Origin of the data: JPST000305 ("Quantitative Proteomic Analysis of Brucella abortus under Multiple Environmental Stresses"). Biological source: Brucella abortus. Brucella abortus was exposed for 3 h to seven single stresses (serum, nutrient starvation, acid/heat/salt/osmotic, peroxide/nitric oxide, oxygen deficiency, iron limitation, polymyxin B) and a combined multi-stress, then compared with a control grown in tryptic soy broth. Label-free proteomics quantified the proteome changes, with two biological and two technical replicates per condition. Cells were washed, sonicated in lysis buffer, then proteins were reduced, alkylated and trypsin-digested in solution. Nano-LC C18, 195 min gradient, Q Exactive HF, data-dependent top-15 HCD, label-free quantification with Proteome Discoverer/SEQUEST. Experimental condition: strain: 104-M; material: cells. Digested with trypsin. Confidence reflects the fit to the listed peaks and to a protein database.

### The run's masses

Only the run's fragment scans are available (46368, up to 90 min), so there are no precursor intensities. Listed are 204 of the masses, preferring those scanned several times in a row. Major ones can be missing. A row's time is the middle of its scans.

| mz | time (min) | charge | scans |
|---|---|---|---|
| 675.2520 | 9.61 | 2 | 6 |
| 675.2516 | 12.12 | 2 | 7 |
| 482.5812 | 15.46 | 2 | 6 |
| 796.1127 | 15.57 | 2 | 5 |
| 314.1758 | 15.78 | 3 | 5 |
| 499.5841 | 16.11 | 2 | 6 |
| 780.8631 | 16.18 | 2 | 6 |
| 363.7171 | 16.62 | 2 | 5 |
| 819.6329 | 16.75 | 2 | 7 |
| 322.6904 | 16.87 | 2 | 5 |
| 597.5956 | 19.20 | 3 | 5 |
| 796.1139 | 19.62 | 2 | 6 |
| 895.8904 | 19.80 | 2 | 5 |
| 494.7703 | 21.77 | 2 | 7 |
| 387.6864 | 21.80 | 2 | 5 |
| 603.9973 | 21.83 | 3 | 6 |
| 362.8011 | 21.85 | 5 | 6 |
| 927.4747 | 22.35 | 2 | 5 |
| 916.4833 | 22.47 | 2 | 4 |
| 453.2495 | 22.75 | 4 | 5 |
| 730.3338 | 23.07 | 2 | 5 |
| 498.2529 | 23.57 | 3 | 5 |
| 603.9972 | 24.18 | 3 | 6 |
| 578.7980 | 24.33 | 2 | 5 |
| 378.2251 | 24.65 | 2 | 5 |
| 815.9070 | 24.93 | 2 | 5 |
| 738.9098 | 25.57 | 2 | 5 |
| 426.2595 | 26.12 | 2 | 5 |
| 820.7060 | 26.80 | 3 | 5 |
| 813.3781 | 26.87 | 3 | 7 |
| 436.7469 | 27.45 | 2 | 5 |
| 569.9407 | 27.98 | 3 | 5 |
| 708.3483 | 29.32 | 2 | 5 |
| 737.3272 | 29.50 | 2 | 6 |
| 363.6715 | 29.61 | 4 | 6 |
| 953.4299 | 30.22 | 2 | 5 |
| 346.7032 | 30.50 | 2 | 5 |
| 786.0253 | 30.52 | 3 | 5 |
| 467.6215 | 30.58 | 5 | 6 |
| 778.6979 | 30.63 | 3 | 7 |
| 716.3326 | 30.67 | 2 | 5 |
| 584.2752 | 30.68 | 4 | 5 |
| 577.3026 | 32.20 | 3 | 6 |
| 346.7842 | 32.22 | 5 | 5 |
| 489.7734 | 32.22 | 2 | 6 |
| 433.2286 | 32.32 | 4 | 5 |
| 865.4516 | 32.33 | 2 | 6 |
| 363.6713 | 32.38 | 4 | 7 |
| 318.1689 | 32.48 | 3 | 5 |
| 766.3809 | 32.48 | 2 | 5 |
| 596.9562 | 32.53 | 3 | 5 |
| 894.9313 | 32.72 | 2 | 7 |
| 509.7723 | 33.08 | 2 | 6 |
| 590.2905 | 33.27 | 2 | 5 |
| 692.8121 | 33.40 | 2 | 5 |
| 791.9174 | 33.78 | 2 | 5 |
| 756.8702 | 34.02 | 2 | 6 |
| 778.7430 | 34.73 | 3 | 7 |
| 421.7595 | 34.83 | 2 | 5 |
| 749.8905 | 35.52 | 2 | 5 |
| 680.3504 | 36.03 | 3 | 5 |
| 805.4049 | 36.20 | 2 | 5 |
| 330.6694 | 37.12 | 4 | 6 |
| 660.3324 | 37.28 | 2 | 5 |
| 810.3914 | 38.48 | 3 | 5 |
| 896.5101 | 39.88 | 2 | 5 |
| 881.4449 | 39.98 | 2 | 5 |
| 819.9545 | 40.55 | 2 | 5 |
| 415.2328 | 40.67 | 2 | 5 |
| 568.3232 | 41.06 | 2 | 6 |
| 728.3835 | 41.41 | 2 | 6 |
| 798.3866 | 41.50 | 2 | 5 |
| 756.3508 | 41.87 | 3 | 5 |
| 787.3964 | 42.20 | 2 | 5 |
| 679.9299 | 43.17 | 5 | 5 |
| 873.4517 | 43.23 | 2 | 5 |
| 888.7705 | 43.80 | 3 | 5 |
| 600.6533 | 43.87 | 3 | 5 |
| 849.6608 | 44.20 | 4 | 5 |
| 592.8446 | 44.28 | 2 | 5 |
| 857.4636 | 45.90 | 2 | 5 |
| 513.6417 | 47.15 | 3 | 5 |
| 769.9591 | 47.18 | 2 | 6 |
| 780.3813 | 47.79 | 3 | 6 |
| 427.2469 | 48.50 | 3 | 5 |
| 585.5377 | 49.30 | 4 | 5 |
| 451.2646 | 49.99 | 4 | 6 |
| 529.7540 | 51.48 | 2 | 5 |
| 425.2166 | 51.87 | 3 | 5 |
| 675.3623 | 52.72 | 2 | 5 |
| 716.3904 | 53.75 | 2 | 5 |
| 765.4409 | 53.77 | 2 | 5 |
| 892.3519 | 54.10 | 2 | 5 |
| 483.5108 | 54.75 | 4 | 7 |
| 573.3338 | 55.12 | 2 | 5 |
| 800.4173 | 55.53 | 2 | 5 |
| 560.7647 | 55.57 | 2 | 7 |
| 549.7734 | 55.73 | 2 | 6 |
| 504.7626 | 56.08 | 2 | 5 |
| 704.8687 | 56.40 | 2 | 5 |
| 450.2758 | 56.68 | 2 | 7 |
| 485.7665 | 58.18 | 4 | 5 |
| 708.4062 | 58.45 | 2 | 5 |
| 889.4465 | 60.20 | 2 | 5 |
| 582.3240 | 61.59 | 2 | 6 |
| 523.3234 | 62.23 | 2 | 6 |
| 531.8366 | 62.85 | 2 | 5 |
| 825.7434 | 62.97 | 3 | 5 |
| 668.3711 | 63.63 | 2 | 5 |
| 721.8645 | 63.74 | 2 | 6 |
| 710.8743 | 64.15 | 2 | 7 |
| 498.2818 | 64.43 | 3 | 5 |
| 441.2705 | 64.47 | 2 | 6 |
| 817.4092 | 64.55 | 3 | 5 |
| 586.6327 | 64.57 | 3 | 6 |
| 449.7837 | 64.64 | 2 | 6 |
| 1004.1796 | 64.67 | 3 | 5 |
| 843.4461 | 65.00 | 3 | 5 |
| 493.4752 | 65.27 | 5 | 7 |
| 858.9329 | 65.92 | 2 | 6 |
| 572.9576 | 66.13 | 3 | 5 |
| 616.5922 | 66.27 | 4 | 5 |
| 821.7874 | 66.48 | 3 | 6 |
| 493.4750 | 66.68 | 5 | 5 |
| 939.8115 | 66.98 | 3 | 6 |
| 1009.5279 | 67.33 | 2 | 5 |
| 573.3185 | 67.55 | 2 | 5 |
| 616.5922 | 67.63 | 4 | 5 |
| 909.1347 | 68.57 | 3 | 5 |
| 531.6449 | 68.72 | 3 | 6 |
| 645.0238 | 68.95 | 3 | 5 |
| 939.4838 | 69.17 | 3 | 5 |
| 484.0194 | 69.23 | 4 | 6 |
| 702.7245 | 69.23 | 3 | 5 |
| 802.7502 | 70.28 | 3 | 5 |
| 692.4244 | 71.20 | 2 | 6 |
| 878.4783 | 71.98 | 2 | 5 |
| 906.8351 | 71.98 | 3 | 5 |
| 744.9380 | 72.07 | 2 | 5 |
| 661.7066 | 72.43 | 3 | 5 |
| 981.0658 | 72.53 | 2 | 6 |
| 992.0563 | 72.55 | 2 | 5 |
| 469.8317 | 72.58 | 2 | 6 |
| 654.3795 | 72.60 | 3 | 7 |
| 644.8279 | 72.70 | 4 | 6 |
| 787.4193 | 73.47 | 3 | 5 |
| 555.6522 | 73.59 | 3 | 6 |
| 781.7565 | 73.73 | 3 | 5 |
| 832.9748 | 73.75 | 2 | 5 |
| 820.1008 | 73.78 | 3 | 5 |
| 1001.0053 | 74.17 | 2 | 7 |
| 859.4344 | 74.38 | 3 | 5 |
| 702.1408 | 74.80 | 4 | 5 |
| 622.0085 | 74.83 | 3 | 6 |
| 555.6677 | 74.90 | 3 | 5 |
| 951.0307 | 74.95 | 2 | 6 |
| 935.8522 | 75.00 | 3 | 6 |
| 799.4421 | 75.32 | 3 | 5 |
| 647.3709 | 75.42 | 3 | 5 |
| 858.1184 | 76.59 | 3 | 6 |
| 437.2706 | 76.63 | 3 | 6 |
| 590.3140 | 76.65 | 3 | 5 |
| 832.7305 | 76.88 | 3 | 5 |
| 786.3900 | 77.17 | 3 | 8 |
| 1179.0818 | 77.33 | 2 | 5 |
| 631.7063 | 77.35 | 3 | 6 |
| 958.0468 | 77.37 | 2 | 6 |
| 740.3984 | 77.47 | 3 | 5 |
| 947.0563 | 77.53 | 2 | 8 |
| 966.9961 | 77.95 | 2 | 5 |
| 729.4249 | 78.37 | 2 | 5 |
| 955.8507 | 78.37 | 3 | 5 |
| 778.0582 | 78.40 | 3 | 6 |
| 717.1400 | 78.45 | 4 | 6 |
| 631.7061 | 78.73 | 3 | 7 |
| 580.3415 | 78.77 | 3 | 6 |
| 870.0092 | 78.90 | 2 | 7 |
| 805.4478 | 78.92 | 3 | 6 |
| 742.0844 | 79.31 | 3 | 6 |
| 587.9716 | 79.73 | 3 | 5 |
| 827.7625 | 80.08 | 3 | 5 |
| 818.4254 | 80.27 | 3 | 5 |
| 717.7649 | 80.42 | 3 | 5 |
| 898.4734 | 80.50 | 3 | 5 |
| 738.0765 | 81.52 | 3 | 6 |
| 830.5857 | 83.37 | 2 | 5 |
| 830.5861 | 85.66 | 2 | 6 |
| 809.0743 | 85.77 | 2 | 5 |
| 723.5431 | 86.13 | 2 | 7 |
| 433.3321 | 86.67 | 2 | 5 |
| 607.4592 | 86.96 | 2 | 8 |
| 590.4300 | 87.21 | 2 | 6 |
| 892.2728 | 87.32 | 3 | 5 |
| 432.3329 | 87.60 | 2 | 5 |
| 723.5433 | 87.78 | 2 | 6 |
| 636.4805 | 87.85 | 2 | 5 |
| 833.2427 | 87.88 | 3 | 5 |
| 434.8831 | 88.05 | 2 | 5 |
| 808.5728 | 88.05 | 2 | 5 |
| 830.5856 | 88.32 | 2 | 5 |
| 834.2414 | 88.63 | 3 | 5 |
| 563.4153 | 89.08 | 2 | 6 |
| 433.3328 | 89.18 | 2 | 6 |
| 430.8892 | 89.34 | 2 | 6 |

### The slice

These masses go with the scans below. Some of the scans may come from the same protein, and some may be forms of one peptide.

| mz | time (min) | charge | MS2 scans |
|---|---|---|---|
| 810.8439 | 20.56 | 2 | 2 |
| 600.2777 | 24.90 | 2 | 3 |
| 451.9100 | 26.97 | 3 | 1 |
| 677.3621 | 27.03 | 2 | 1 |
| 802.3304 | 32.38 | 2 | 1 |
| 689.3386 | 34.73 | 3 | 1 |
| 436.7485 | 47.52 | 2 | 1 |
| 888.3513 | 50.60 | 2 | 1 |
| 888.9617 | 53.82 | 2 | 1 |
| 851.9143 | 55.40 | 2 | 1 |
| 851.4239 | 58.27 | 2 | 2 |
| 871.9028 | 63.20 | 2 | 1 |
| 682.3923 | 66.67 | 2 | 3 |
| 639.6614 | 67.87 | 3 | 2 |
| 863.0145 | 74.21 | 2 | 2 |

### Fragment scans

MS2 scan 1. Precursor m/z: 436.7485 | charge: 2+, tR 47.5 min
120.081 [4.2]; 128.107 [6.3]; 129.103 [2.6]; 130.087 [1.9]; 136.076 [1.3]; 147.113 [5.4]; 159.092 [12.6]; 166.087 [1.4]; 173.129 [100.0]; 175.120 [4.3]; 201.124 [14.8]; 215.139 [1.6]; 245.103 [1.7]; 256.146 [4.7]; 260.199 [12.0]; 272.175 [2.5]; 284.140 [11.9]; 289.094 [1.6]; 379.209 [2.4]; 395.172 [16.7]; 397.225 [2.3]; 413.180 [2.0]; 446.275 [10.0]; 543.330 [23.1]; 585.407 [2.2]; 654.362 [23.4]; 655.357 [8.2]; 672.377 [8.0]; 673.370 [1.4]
Interpretation: SIEPWLK
Match confidence: confident
Peaks accounted for: y1-H2O (129.103), y1-NH3 (130.087), y1 (147.113), immonium W (159.092), a2 (173.129), b2 (201.124), internal PW-CO (256.146), y2 (260.199), internal PW (284.140), internal EPW-H2O (395.172), internal PWL (397.225), internal EPW (413.180), y3 (446.275), y4 (543.330), y5-H2O (654.362), y5-NH3 (655.357), y5 (672.377)

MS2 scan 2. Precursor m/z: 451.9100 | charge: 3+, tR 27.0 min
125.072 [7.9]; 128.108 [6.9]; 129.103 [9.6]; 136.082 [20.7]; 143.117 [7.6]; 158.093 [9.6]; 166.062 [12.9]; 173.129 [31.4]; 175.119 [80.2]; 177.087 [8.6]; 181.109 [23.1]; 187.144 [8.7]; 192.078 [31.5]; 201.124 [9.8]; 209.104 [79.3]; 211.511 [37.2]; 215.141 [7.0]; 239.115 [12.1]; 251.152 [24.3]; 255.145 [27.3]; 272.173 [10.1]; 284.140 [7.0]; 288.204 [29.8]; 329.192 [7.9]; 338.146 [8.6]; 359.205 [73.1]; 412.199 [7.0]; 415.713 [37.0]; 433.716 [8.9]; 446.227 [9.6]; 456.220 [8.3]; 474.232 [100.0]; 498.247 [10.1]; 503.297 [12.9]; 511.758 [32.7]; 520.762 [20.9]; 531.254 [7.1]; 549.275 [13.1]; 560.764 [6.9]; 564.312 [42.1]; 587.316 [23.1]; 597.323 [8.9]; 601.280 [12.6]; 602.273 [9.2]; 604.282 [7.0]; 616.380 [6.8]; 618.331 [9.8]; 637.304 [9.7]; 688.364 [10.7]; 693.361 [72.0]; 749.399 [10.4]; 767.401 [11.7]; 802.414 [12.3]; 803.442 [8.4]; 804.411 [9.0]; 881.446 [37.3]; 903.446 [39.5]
Interpretation: VTIHTNTLDSPR
Match confidence: confident
Peaks accounted for: y1-NH3 (158.093), a2 (173.129), y1 (175.119), internal TI-CO (187.144), b2 (201.124), internal TI (215.141), internal HT (239.115), internal IH (251.152), y2-NH3 (255.145), y2 (272.173), y3 (359.205), y4-H2O (456.220), y4 (474.232), y9-H2O^2+ (511.758), y9^2+ (520.762), y5 (587.316), y6 (688.364), b7-H2O (749.399), b7 (767.401), y7 (802.414)

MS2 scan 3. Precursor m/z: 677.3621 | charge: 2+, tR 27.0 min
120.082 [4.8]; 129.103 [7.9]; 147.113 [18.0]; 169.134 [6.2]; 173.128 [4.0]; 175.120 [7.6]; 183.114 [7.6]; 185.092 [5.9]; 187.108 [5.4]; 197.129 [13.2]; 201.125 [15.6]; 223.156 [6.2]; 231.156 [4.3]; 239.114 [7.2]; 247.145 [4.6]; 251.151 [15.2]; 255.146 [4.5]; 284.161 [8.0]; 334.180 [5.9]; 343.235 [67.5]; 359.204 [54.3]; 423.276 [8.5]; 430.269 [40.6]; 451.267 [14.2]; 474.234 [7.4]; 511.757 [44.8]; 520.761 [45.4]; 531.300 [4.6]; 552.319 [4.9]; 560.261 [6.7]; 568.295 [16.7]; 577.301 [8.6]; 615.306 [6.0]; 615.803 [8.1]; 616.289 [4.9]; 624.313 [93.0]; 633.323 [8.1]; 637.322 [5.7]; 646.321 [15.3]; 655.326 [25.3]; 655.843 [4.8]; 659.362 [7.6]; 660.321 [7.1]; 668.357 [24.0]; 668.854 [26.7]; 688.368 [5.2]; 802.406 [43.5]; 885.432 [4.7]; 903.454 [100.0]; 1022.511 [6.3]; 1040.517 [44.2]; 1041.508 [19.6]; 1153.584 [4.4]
The same neutral mass as scan 2, at another charge and at about the same time. Shared peaks include that scan's b2, y1, y3, y4, y6, y7 and y9^2+.
Interpretation: VTIHTNTLDSPR
Match confidence: confident
Peaks accounted for: a2 (173.128), y1 (175.120), b2-H2O (183.114), internal SP (185.092), b2 (201.125), internal IH-CO (223.156), internal HT (239.114), internal IH (251.151), y2-NH3 (255.146), y3 (359.204), a4 (423.276), b4 (451.267), y4 (474.234), y9-H2O^2+ (511.757), y9^2+ (520.761), b5 (552.319), y10-H2O^2+ (568.295), y10^2+ (577.301), p-H2O^2+ (668.357), p-NH3^2+ (668.854), y6 (688.368), y7 (802.406), y8-H2O (885.432), y8 (903.454), y9-H2O (1022.511), y9 (1040.517), y10 (1153.584)

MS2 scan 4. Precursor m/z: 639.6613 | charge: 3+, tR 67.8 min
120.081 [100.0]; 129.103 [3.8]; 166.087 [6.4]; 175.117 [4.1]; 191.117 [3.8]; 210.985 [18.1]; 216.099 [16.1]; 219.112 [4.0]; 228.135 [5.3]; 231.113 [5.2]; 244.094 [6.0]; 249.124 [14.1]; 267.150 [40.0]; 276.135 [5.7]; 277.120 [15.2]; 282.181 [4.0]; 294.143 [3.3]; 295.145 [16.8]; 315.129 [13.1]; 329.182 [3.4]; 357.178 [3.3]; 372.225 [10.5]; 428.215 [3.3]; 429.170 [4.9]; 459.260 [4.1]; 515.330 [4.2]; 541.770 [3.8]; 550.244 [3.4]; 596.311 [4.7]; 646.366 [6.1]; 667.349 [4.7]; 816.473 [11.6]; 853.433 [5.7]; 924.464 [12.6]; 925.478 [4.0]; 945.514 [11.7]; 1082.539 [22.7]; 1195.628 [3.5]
Interpretation: FFLNEAISAAWAHSPQK
Match confidence: confident
Peaks accounted for: immonium F (120.081), y1-H2O (129.103), internal NE-CO (216.099), internal LN (228.135), internal NE (244.094), a2 (267.150), b2 (295.145), internal NEA (315.129), internal LNE (357.178), y3 (372.225), internal LNEA (428.215), y4 (459.260), y10^2+ (541.770), y5 (596.311), y6 (667.349), y7 (853.433), y8 (924.464), y10 (1082.539), y11 (1195.628)

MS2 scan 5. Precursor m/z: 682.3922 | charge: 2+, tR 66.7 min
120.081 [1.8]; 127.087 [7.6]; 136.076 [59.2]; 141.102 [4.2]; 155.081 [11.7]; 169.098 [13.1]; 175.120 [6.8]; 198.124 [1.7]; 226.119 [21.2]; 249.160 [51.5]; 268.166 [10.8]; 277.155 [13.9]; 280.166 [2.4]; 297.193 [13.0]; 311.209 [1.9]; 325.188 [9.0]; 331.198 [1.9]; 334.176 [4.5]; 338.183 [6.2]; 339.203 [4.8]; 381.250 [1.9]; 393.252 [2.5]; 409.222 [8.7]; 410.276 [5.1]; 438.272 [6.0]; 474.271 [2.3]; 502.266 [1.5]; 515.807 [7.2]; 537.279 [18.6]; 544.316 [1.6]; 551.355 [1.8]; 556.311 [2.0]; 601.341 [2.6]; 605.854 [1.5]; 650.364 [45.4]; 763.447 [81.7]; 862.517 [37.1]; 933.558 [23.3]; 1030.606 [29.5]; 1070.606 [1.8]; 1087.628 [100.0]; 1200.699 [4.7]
Interpretation: YLGPAVLLQAYR
Match confidence: confident
Peaks accounted for: internal GP-CO (127.087), immonium Y (136.076), internal PA-CO (141.102), internal GP (155.081), internal PA (169.098), y1 (175.120), internal GPA (226.119), a2 (249.160), internal LGP (268.166), b2 (277.155), internal GPAV (325.188), b3 (334.176), y2 (338.183), internal LGPA (339.203), internal PAVL (381.250), y3 (409.222), a5 (474.271), b5 (502.266), y9^2+ (515.807), y4 (537.279), y10^2+ (544.316), b6 (601.341), y5 (650.364), y6 (763.447), y7 (862.517), y8 (933.558), y9 (1030.606), y10-NH3 (1070.606), y10 (1087.628)

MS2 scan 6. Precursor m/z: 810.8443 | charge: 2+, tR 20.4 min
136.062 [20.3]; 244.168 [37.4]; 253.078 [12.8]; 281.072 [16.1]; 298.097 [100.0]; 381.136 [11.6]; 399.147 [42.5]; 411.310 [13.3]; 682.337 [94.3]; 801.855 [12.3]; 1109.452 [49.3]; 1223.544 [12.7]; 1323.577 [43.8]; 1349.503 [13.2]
Interpretation: C[+57.0215]HTIMNC[+57.0215]AQTC[+57.0215]PK
Match confidence: probable
Peaks accounted for: y2 (244.168), b2 (298.097), b3-H2O (381.136), b3 (399.147), y9 (1109.452), y11 (1323.577)

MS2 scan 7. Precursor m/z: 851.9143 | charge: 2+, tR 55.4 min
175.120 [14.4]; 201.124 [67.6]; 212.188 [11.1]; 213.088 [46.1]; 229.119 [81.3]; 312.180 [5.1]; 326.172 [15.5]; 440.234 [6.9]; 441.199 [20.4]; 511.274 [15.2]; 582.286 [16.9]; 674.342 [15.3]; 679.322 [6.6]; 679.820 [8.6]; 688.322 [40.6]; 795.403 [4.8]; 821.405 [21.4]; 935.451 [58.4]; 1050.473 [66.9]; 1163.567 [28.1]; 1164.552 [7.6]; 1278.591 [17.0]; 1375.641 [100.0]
Interpretation: DLVPDLN[+0.9840]NFYAQHR
Match confidence: confident
Peaks accounted for: y1 (175.120), a2 (201.124), internal PD (213.088), b2 (229.119), y2 (312.180), internal PDL (326.172), y3 (440.234), internal PDLN[+0.9840] (441.199), y4 (511.274), y9^2+ (582.286), y5 (674.342), y11-H2O^2+ (679.322), y11-NH3^2+ (679.820), y11^2+ (688.322), y6 (821.405), y7 (935.451), y8 (1050.473), y9 (1163.567), y10 (1278.591), y11 (1375.641)

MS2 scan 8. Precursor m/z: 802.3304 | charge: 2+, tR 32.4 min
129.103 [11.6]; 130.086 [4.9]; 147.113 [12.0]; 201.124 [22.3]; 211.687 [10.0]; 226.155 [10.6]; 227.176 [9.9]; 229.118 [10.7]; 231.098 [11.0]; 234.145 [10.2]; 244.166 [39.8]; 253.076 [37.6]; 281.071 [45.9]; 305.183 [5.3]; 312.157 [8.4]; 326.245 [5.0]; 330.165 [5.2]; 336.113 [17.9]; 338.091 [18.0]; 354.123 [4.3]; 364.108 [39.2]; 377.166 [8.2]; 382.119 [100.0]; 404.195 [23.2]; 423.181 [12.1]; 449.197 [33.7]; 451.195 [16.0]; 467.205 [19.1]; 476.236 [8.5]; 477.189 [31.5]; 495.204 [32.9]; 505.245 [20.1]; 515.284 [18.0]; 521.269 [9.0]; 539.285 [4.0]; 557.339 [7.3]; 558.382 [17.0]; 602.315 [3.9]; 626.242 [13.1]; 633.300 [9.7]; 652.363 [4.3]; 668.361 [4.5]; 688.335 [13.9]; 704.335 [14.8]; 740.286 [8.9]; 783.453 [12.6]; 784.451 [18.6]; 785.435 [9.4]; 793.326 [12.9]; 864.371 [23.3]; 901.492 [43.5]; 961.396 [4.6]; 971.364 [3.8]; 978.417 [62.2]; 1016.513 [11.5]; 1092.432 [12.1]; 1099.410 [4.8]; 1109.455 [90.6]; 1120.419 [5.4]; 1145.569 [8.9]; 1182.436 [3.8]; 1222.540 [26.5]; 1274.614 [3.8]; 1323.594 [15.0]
Relative to scan 6, the neutral mass is about 17.03 Da lighter. Recurring here: scan 6's y2, y9 and y11. Moved by the same mass: that scan's b2 to 281.071, b3 to 382.119.
Interpretation: C[+39.9949]HTIMNC[+57.0215]AQTC[+57.0215]PK
Match confidence: likely
Peaks accounted for: y1-H2O (129.103), y1-NH3 (130.086), y1 (147.113), y2-H2O (226.155), y2 (244.166), a2 (253.076), b2 (281.071), a3 (354.123), b3-H2O (364.108), b3 (382.119), y3 (404.195), a4 (467.205), b4-H2O (477.189), b4 (495.204), y4 (505.245), b5 (626.242), y5 (633.300), y6 (704.335), b6 (740.286), p-H2O^2+ (793.326), y7 (864.371), y8-NH3 (961.396), b8 (971.364), y8 (978.417), y9-NH3 (1092.432), b9 (1099.410), y9 (1109.455), y10 (1222.540), y11 (1323.594)

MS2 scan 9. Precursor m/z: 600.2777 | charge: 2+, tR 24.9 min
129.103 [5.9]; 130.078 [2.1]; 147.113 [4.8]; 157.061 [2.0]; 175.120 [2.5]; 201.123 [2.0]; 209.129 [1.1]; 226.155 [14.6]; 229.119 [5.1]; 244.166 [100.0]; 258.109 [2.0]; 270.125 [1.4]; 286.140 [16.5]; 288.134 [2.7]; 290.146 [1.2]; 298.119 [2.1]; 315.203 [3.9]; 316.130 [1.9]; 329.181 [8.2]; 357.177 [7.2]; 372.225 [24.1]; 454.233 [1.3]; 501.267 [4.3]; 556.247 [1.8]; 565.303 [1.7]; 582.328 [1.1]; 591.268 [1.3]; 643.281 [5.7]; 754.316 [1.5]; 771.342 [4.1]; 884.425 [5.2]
Interpretation: EWLQSHEDR
Match confidence: probable
Peaks accounted for: y1 (175.120), a2 (288.134), y2 (290.146), b2-H2O (298.119), b2 (316.130), y4 (556.247), p-H2O^2+ (591.268), y5 (643.281), y6-NH3 (754.316), y6 (771.342), y7 (884.425)

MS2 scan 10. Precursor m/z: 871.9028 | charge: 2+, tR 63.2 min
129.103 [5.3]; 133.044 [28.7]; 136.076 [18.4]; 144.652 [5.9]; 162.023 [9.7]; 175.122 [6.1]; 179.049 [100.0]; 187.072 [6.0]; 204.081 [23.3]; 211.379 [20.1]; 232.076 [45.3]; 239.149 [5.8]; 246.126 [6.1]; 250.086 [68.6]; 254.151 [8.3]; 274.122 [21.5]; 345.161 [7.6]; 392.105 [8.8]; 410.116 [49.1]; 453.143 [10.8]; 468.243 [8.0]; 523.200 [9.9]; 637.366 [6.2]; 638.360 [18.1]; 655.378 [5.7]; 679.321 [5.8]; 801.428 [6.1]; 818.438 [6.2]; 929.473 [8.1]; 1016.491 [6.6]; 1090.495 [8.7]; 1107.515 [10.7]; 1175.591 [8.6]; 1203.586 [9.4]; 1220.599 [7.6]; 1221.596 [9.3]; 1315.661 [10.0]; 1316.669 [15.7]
Interpretation: QKLDGLYEC[+57.0215]ILC[+57.0215]AC[+57.0215]
Match confidence: confident
Peaks accounted for: immonium C(cam) (133.044), immonium Y (136.076), y1 (179.049), y2-H2O (232.076), b2-H2O (239.149), internal C[+57.0215]I-CO (246.126), y2 (250.086), internal C[+57.0215]I (274.122), internal LC[+57.0215]A (345.161), y3-H2O (392.105), y3 (410.116), internal YEC[+57.0215] (453.143), b4-NH3 (468.243), y4 (523.200), b6-H2O (637.366), b6 (655.378), b7 (818.438), b8-H2O (929.473), b9-NH3 (1090.495), b9 (1107.515), b10 (1220.599), b10 M+1 (1221.596), b11-H2O (1315.661), b11-H2O M+1 (1316.669)

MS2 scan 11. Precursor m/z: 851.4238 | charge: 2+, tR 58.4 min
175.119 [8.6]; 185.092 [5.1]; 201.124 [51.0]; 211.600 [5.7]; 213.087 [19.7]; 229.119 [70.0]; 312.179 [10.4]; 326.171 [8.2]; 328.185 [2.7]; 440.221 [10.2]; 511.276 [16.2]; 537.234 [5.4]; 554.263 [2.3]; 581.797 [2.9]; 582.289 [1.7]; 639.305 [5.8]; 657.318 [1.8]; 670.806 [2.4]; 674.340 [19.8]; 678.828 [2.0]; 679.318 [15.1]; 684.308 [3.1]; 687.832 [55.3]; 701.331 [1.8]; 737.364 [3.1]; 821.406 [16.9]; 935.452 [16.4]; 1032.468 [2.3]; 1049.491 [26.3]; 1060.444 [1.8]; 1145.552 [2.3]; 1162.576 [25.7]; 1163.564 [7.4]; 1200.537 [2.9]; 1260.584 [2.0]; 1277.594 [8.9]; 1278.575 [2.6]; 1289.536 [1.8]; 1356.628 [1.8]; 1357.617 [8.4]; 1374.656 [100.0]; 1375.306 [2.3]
Compared with scan 7, this peptide measures about 0.98 Da lighter. Recurring here: that scan's b2, y1, y2, y4, y5, y6 and y7. Moved by the same mass, divided by the ion's charge: that scan's y8 to 1049.491, y9 to 1162.576, y9^2+ to 581.797, y10 to 1277.594, y11 to 1374.656.
Interpretation: DLVPDLNNFYAQHR
Match confidence: confident
Peaks accounted for: y1 (175.119), internal PD-CO (185.092), a2 (201.124), internal PD (213.087), b2 (229.119), y2 (312.179), internal PDL (326.171), b3 (328.185), y4 (511.276), y9^2+ (581.797), y10^2+ (639.305), y5-NH3 (657.318), y5 (674.340), y11-H2O^2+ (678.828), y11-NH3^2+ (679.318), y11^2+ (687.832), internal PDLNNF (701.331), y12^2+ (737.364), y6 (821.406), y7 (935.452), y8-NH3 (1032.468), y8 (1049.491), y9-NH3 (1145.552), y9 (1162.576), y10-NH3 (1260.584), y10 (1277.594), y11-H2O (1356.628), y11-NH3 (1357.617), y11 (1374.656)

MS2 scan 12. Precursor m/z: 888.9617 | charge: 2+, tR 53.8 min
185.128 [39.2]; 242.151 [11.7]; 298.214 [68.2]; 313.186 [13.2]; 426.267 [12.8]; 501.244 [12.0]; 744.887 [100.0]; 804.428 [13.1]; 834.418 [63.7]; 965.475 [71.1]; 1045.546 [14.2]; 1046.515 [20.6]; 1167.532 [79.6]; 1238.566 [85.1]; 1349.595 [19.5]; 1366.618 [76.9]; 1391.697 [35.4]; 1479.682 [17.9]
Interpretation: LAIIQASDMPVHYYR
Match confidence: confident
Peaks accounted for: b2 (185.128), internal IQ (242.151), b3 (298.214), internal IQA (313.186), y3 (501.244), y6 (834.418), y7 (965.475), y9 (1167.532), y10 (1238.566), y11-NH3 (1349.595), y11 (1366.618), y12 (1479.682)

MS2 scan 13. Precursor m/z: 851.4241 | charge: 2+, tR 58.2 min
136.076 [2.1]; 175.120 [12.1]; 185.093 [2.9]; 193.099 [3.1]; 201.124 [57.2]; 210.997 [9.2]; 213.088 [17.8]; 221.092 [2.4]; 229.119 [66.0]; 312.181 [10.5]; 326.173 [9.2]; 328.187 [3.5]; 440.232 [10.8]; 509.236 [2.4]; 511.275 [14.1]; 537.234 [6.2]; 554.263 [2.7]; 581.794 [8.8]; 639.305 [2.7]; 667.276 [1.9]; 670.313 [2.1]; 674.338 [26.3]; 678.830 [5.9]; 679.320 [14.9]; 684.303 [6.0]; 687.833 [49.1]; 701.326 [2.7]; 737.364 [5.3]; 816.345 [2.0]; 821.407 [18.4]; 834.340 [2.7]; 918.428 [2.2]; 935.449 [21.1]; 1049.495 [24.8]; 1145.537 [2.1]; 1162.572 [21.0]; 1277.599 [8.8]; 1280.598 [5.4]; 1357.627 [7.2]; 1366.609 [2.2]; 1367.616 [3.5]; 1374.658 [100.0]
The same precursor as scan 11 and at about the same time. The peaks in common include scan 11's y8, y9, y9^2+, y10, y10^2+, y11, y11^2+ and y12^2+.
Interpretation: DLVPDLNNFYAQHR
Match confidence: confident
Peaks accounted for: immonium Y (136.076), y1 (175.120), internal PD-CO (185.093), a2 (201.124), internal PD (213.088), b2 (229.119), y2 (312.181), internal PDL (326.173), b3 (328.187), y3 (440.232), y4 (511.275), y9^2+ (581.794), y10^2+ (639.305), y5 (674.338), y11-H2O^2+ (678.830), y11-NH3^2+ (679.320), y11^2+ (687.833), internal PDLNNF (701.326), y12^2+ (737.364), y6 (821.407), y7-NH3 (918.428), y7 (935.449), y8 (1049.495), y9 (1162.572), y10 (1277.599), y11-NH3 (1357.627), y11 (1374.658)

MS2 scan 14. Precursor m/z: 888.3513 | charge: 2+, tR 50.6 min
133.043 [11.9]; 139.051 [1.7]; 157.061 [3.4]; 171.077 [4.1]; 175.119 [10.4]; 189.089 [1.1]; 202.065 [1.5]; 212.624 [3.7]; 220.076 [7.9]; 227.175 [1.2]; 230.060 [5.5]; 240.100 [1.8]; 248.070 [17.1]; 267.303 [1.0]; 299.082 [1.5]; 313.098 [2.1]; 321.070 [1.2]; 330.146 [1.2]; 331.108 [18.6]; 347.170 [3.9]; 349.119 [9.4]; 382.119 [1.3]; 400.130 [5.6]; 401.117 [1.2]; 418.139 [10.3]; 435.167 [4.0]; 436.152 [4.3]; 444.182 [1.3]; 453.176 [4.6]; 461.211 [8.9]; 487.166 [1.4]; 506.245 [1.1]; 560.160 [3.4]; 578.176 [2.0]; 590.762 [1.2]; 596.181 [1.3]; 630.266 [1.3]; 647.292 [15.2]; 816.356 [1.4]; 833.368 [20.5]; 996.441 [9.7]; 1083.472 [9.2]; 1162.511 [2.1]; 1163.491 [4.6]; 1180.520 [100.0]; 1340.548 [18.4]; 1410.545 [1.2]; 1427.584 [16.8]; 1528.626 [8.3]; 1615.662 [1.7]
Interpretation: C[+57.0215]STSC[+57.0215]PSYWWNGDR
Match confidence: confident
Peaks accounted for: a1 (133.043), internal ST-H2O (171.077), y1 (175.119), internal ST (189.089), a2 (220.076), b2-H2O (230.060), b2 (248.070), y3-NH3 (330.146), b3-H2O (331.108), y3 (347.170), b3 (349.119), b4-H2O (418.139), b4 (436.152), y4-NH3 (444.182), y4 (461.211), b5-H2O (578.176), y9^2+ (590.762), b5 (596.181), y5-NH3 (630.266), y5 (647.292), y6 (833.368), y7 (996.441), y8 (1083.472), y9-H2O (1162.511), y9-NH3 (1163.491), y9 (1180.520), y10 (1340.548), y11-NH3 (1410.545), y11 (1427.584), y12 (1528.626), y13 (1615.662)

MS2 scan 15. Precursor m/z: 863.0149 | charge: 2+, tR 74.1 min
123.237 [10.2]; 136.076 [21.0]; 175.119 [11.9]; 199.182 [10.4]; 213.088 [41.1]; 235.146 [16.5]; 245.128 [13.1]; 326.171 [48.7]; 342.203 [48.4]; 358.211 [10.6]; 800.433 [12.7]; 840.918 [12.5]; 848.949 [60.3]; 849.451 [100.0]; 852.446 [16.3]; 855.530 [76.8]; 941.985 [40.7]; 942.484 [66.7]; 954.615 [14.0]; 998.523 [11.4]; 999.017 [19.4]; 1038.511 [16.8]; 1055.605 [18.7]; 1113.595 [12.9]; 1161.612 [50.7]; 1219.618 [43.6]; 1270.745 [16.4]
Interpretation: unidentified

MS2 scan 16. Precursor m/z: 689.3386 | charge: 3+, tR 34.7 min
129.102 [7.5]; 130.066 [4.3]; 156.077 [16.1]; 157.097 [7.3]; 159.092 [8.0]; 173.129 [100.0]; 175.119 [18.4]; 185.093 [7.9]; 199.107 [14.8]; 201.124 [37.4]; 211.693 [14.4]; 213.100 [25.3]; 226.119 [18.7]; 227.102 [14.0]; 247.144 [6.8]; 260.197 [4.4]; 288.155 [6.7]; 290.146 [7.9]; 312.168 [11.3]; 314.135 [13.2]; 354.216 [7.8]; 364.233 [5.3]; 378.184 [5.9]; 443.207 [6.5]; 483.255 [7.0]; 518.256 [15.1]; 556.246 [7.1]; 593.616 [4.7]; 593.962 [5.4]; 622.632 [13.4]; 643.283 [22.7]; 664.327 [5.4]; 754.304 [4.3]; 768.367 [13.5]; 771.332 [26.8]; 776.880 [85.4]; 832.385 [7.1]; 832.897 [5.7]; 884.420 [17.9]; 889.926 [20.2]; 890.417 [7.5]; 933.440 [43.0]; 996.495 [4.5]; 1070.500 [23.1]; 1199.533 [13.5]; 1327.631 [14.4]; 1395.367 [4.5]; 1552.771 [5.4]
Relative to scan 9, the neutral mass is about 866.45 Da heavier. Recurring here: that scan's y1, y2, y4, y5, y6 and y7.
Interpretation: TVSPEPQKEWLQSHEDR
Match confidence: confident
Peaks accounted for: internal SP-CO (157.097), immonium W (159.092), a2 (173.129), y1 (175.119), internal SP (185.093), internal PE-CO (199.107), b2 (201.124), internal PQ (226.119), internal PE (227.102), b3 (288.155), y2 (290.146), internal SPE (314.135), internal PQK (354.216), internal EPQK (483.255), y4 (556.246), y14^3+ (593.616), y15^3+ (622.632), y5 (643.283), y10^2+ (664.327), y6-NH3 (754.304), y12-NH3^2+ (768.367), y6 (771.332), y12^2+ (776.880), y13-H2O^2+ (832.385), y13-NH3^2+ (832.897), y7 (884.420), y14^2+ (889.926), y15^2+ (933.440), b9 (996.495), y8 (1070.500), y9 (1199.533), y10 (1327.631), y12 (1552.771)

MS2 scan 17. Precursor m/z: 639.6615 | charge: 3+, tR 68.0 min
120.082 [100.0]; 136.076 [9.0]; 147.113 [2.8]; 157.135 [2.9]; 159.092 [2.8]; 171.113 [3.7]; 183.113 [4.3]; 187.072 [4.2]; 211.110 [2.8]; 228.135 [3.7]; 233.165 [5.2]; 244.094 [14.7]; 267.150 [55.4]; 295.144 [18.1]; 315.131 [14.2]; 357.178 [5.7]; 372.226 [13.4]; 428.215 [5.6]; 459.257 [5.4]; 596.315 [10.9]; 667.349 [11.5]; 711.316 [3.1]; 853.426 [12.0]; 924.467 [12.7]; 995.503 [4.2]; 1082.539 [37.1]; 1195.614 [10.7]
The same precursor as scan 4 and at about the same time. The peaks in common include scan 4's y3, y4, y5, y6, y7, y8, y10 and y11.
Interpretation: FFLNEAISAAWAHSPQK
Match confidence: confident
Peaks accounted for: immonium F (120.082), y1 (147.113), immonium W (159.092), internal LN (228.135), internal NE (244.094), a2 (267.150), b2 (295.144), internal NEA (315.131), internal LNE (357.178), y3 (372.226), internal LNEA (428.215), y4 (459.257), y5 (596.315), y6 (667.349), y7 (853.426), y8 (924.467), y9 (995.503), y10 (1082.539), y11 (1195.614)

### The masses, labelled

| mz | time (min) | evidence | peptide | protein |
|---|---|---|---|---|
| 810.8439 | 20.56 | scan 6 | C[+57.0215]HTIMNC[+57.0215]AQTC[+57.0215]PK | sdhB |
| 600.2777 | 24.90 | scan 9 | EWLQSHEDR | sdhB |
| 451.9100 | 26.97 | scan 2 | VTIHTNTLDSPR | Acetyltransferase, GNAT family (Q57D75) |
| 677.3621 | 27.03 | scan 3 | VTIHTNTLDSPR | Acetyltransferase, GNAT family (Q57D75) |
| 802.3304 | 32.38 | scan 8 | C[+39.9949]HTIMNC[+57.0215]AQTC[+57.0215]PK (uncertain) | sdhB, if the peptide is right |
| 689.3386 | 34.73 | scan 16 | TVSPEPQKEWLQSHEDR | sdhB |
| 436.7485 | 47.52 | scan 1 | SIEPWLK | sdhB |
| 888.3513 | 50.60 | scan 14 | C[+57.0215]STSC[+57.0215]PSYWWNGDR | sdhB |
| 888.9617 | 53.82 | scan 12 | LAIIQASDMPVHYYR | Acetyltransferase, GNAT family (Q57D75) |
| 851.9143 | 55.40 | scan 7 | DLVPDLN[+0.9840]NFYAQHR | sdhB |
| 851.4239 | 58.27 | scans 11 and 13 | DLVPDLNNFYAQHR | sdhB |
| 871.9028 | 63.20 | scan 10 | QKLDGLYEC[+57.0215]ILC[+57.0215]AC[+57.0215] | sdhB |
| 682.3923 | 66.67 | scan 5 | YLGPAVLLQAYR | sdhB |
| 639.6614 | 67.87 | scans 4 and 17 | FFLNEAISAAWAHSPQK | Acetyltransferase, GNAT family (Q57D75) |
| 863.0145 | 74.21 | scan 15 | unknown | - |

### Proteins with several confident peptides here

- Scans 1, 5, 6, 7, 9, 10, 11, 13, 14 and 16: 8 peptides of Succinate dehydrogenase iron-sulfur subunit (sdhB, Q57AZ5). These scans cover residues 124-201 and 227-239 of its 259 residues. Scan 8 may belong here too.
- Scans 2, 3, 4, 12 and 17: 3 peptides of Acetyltransferase, GNAT family (BruAb1_1061, Q57D75). These scans cover residues 30-44 and 121-149 of its 173 residues.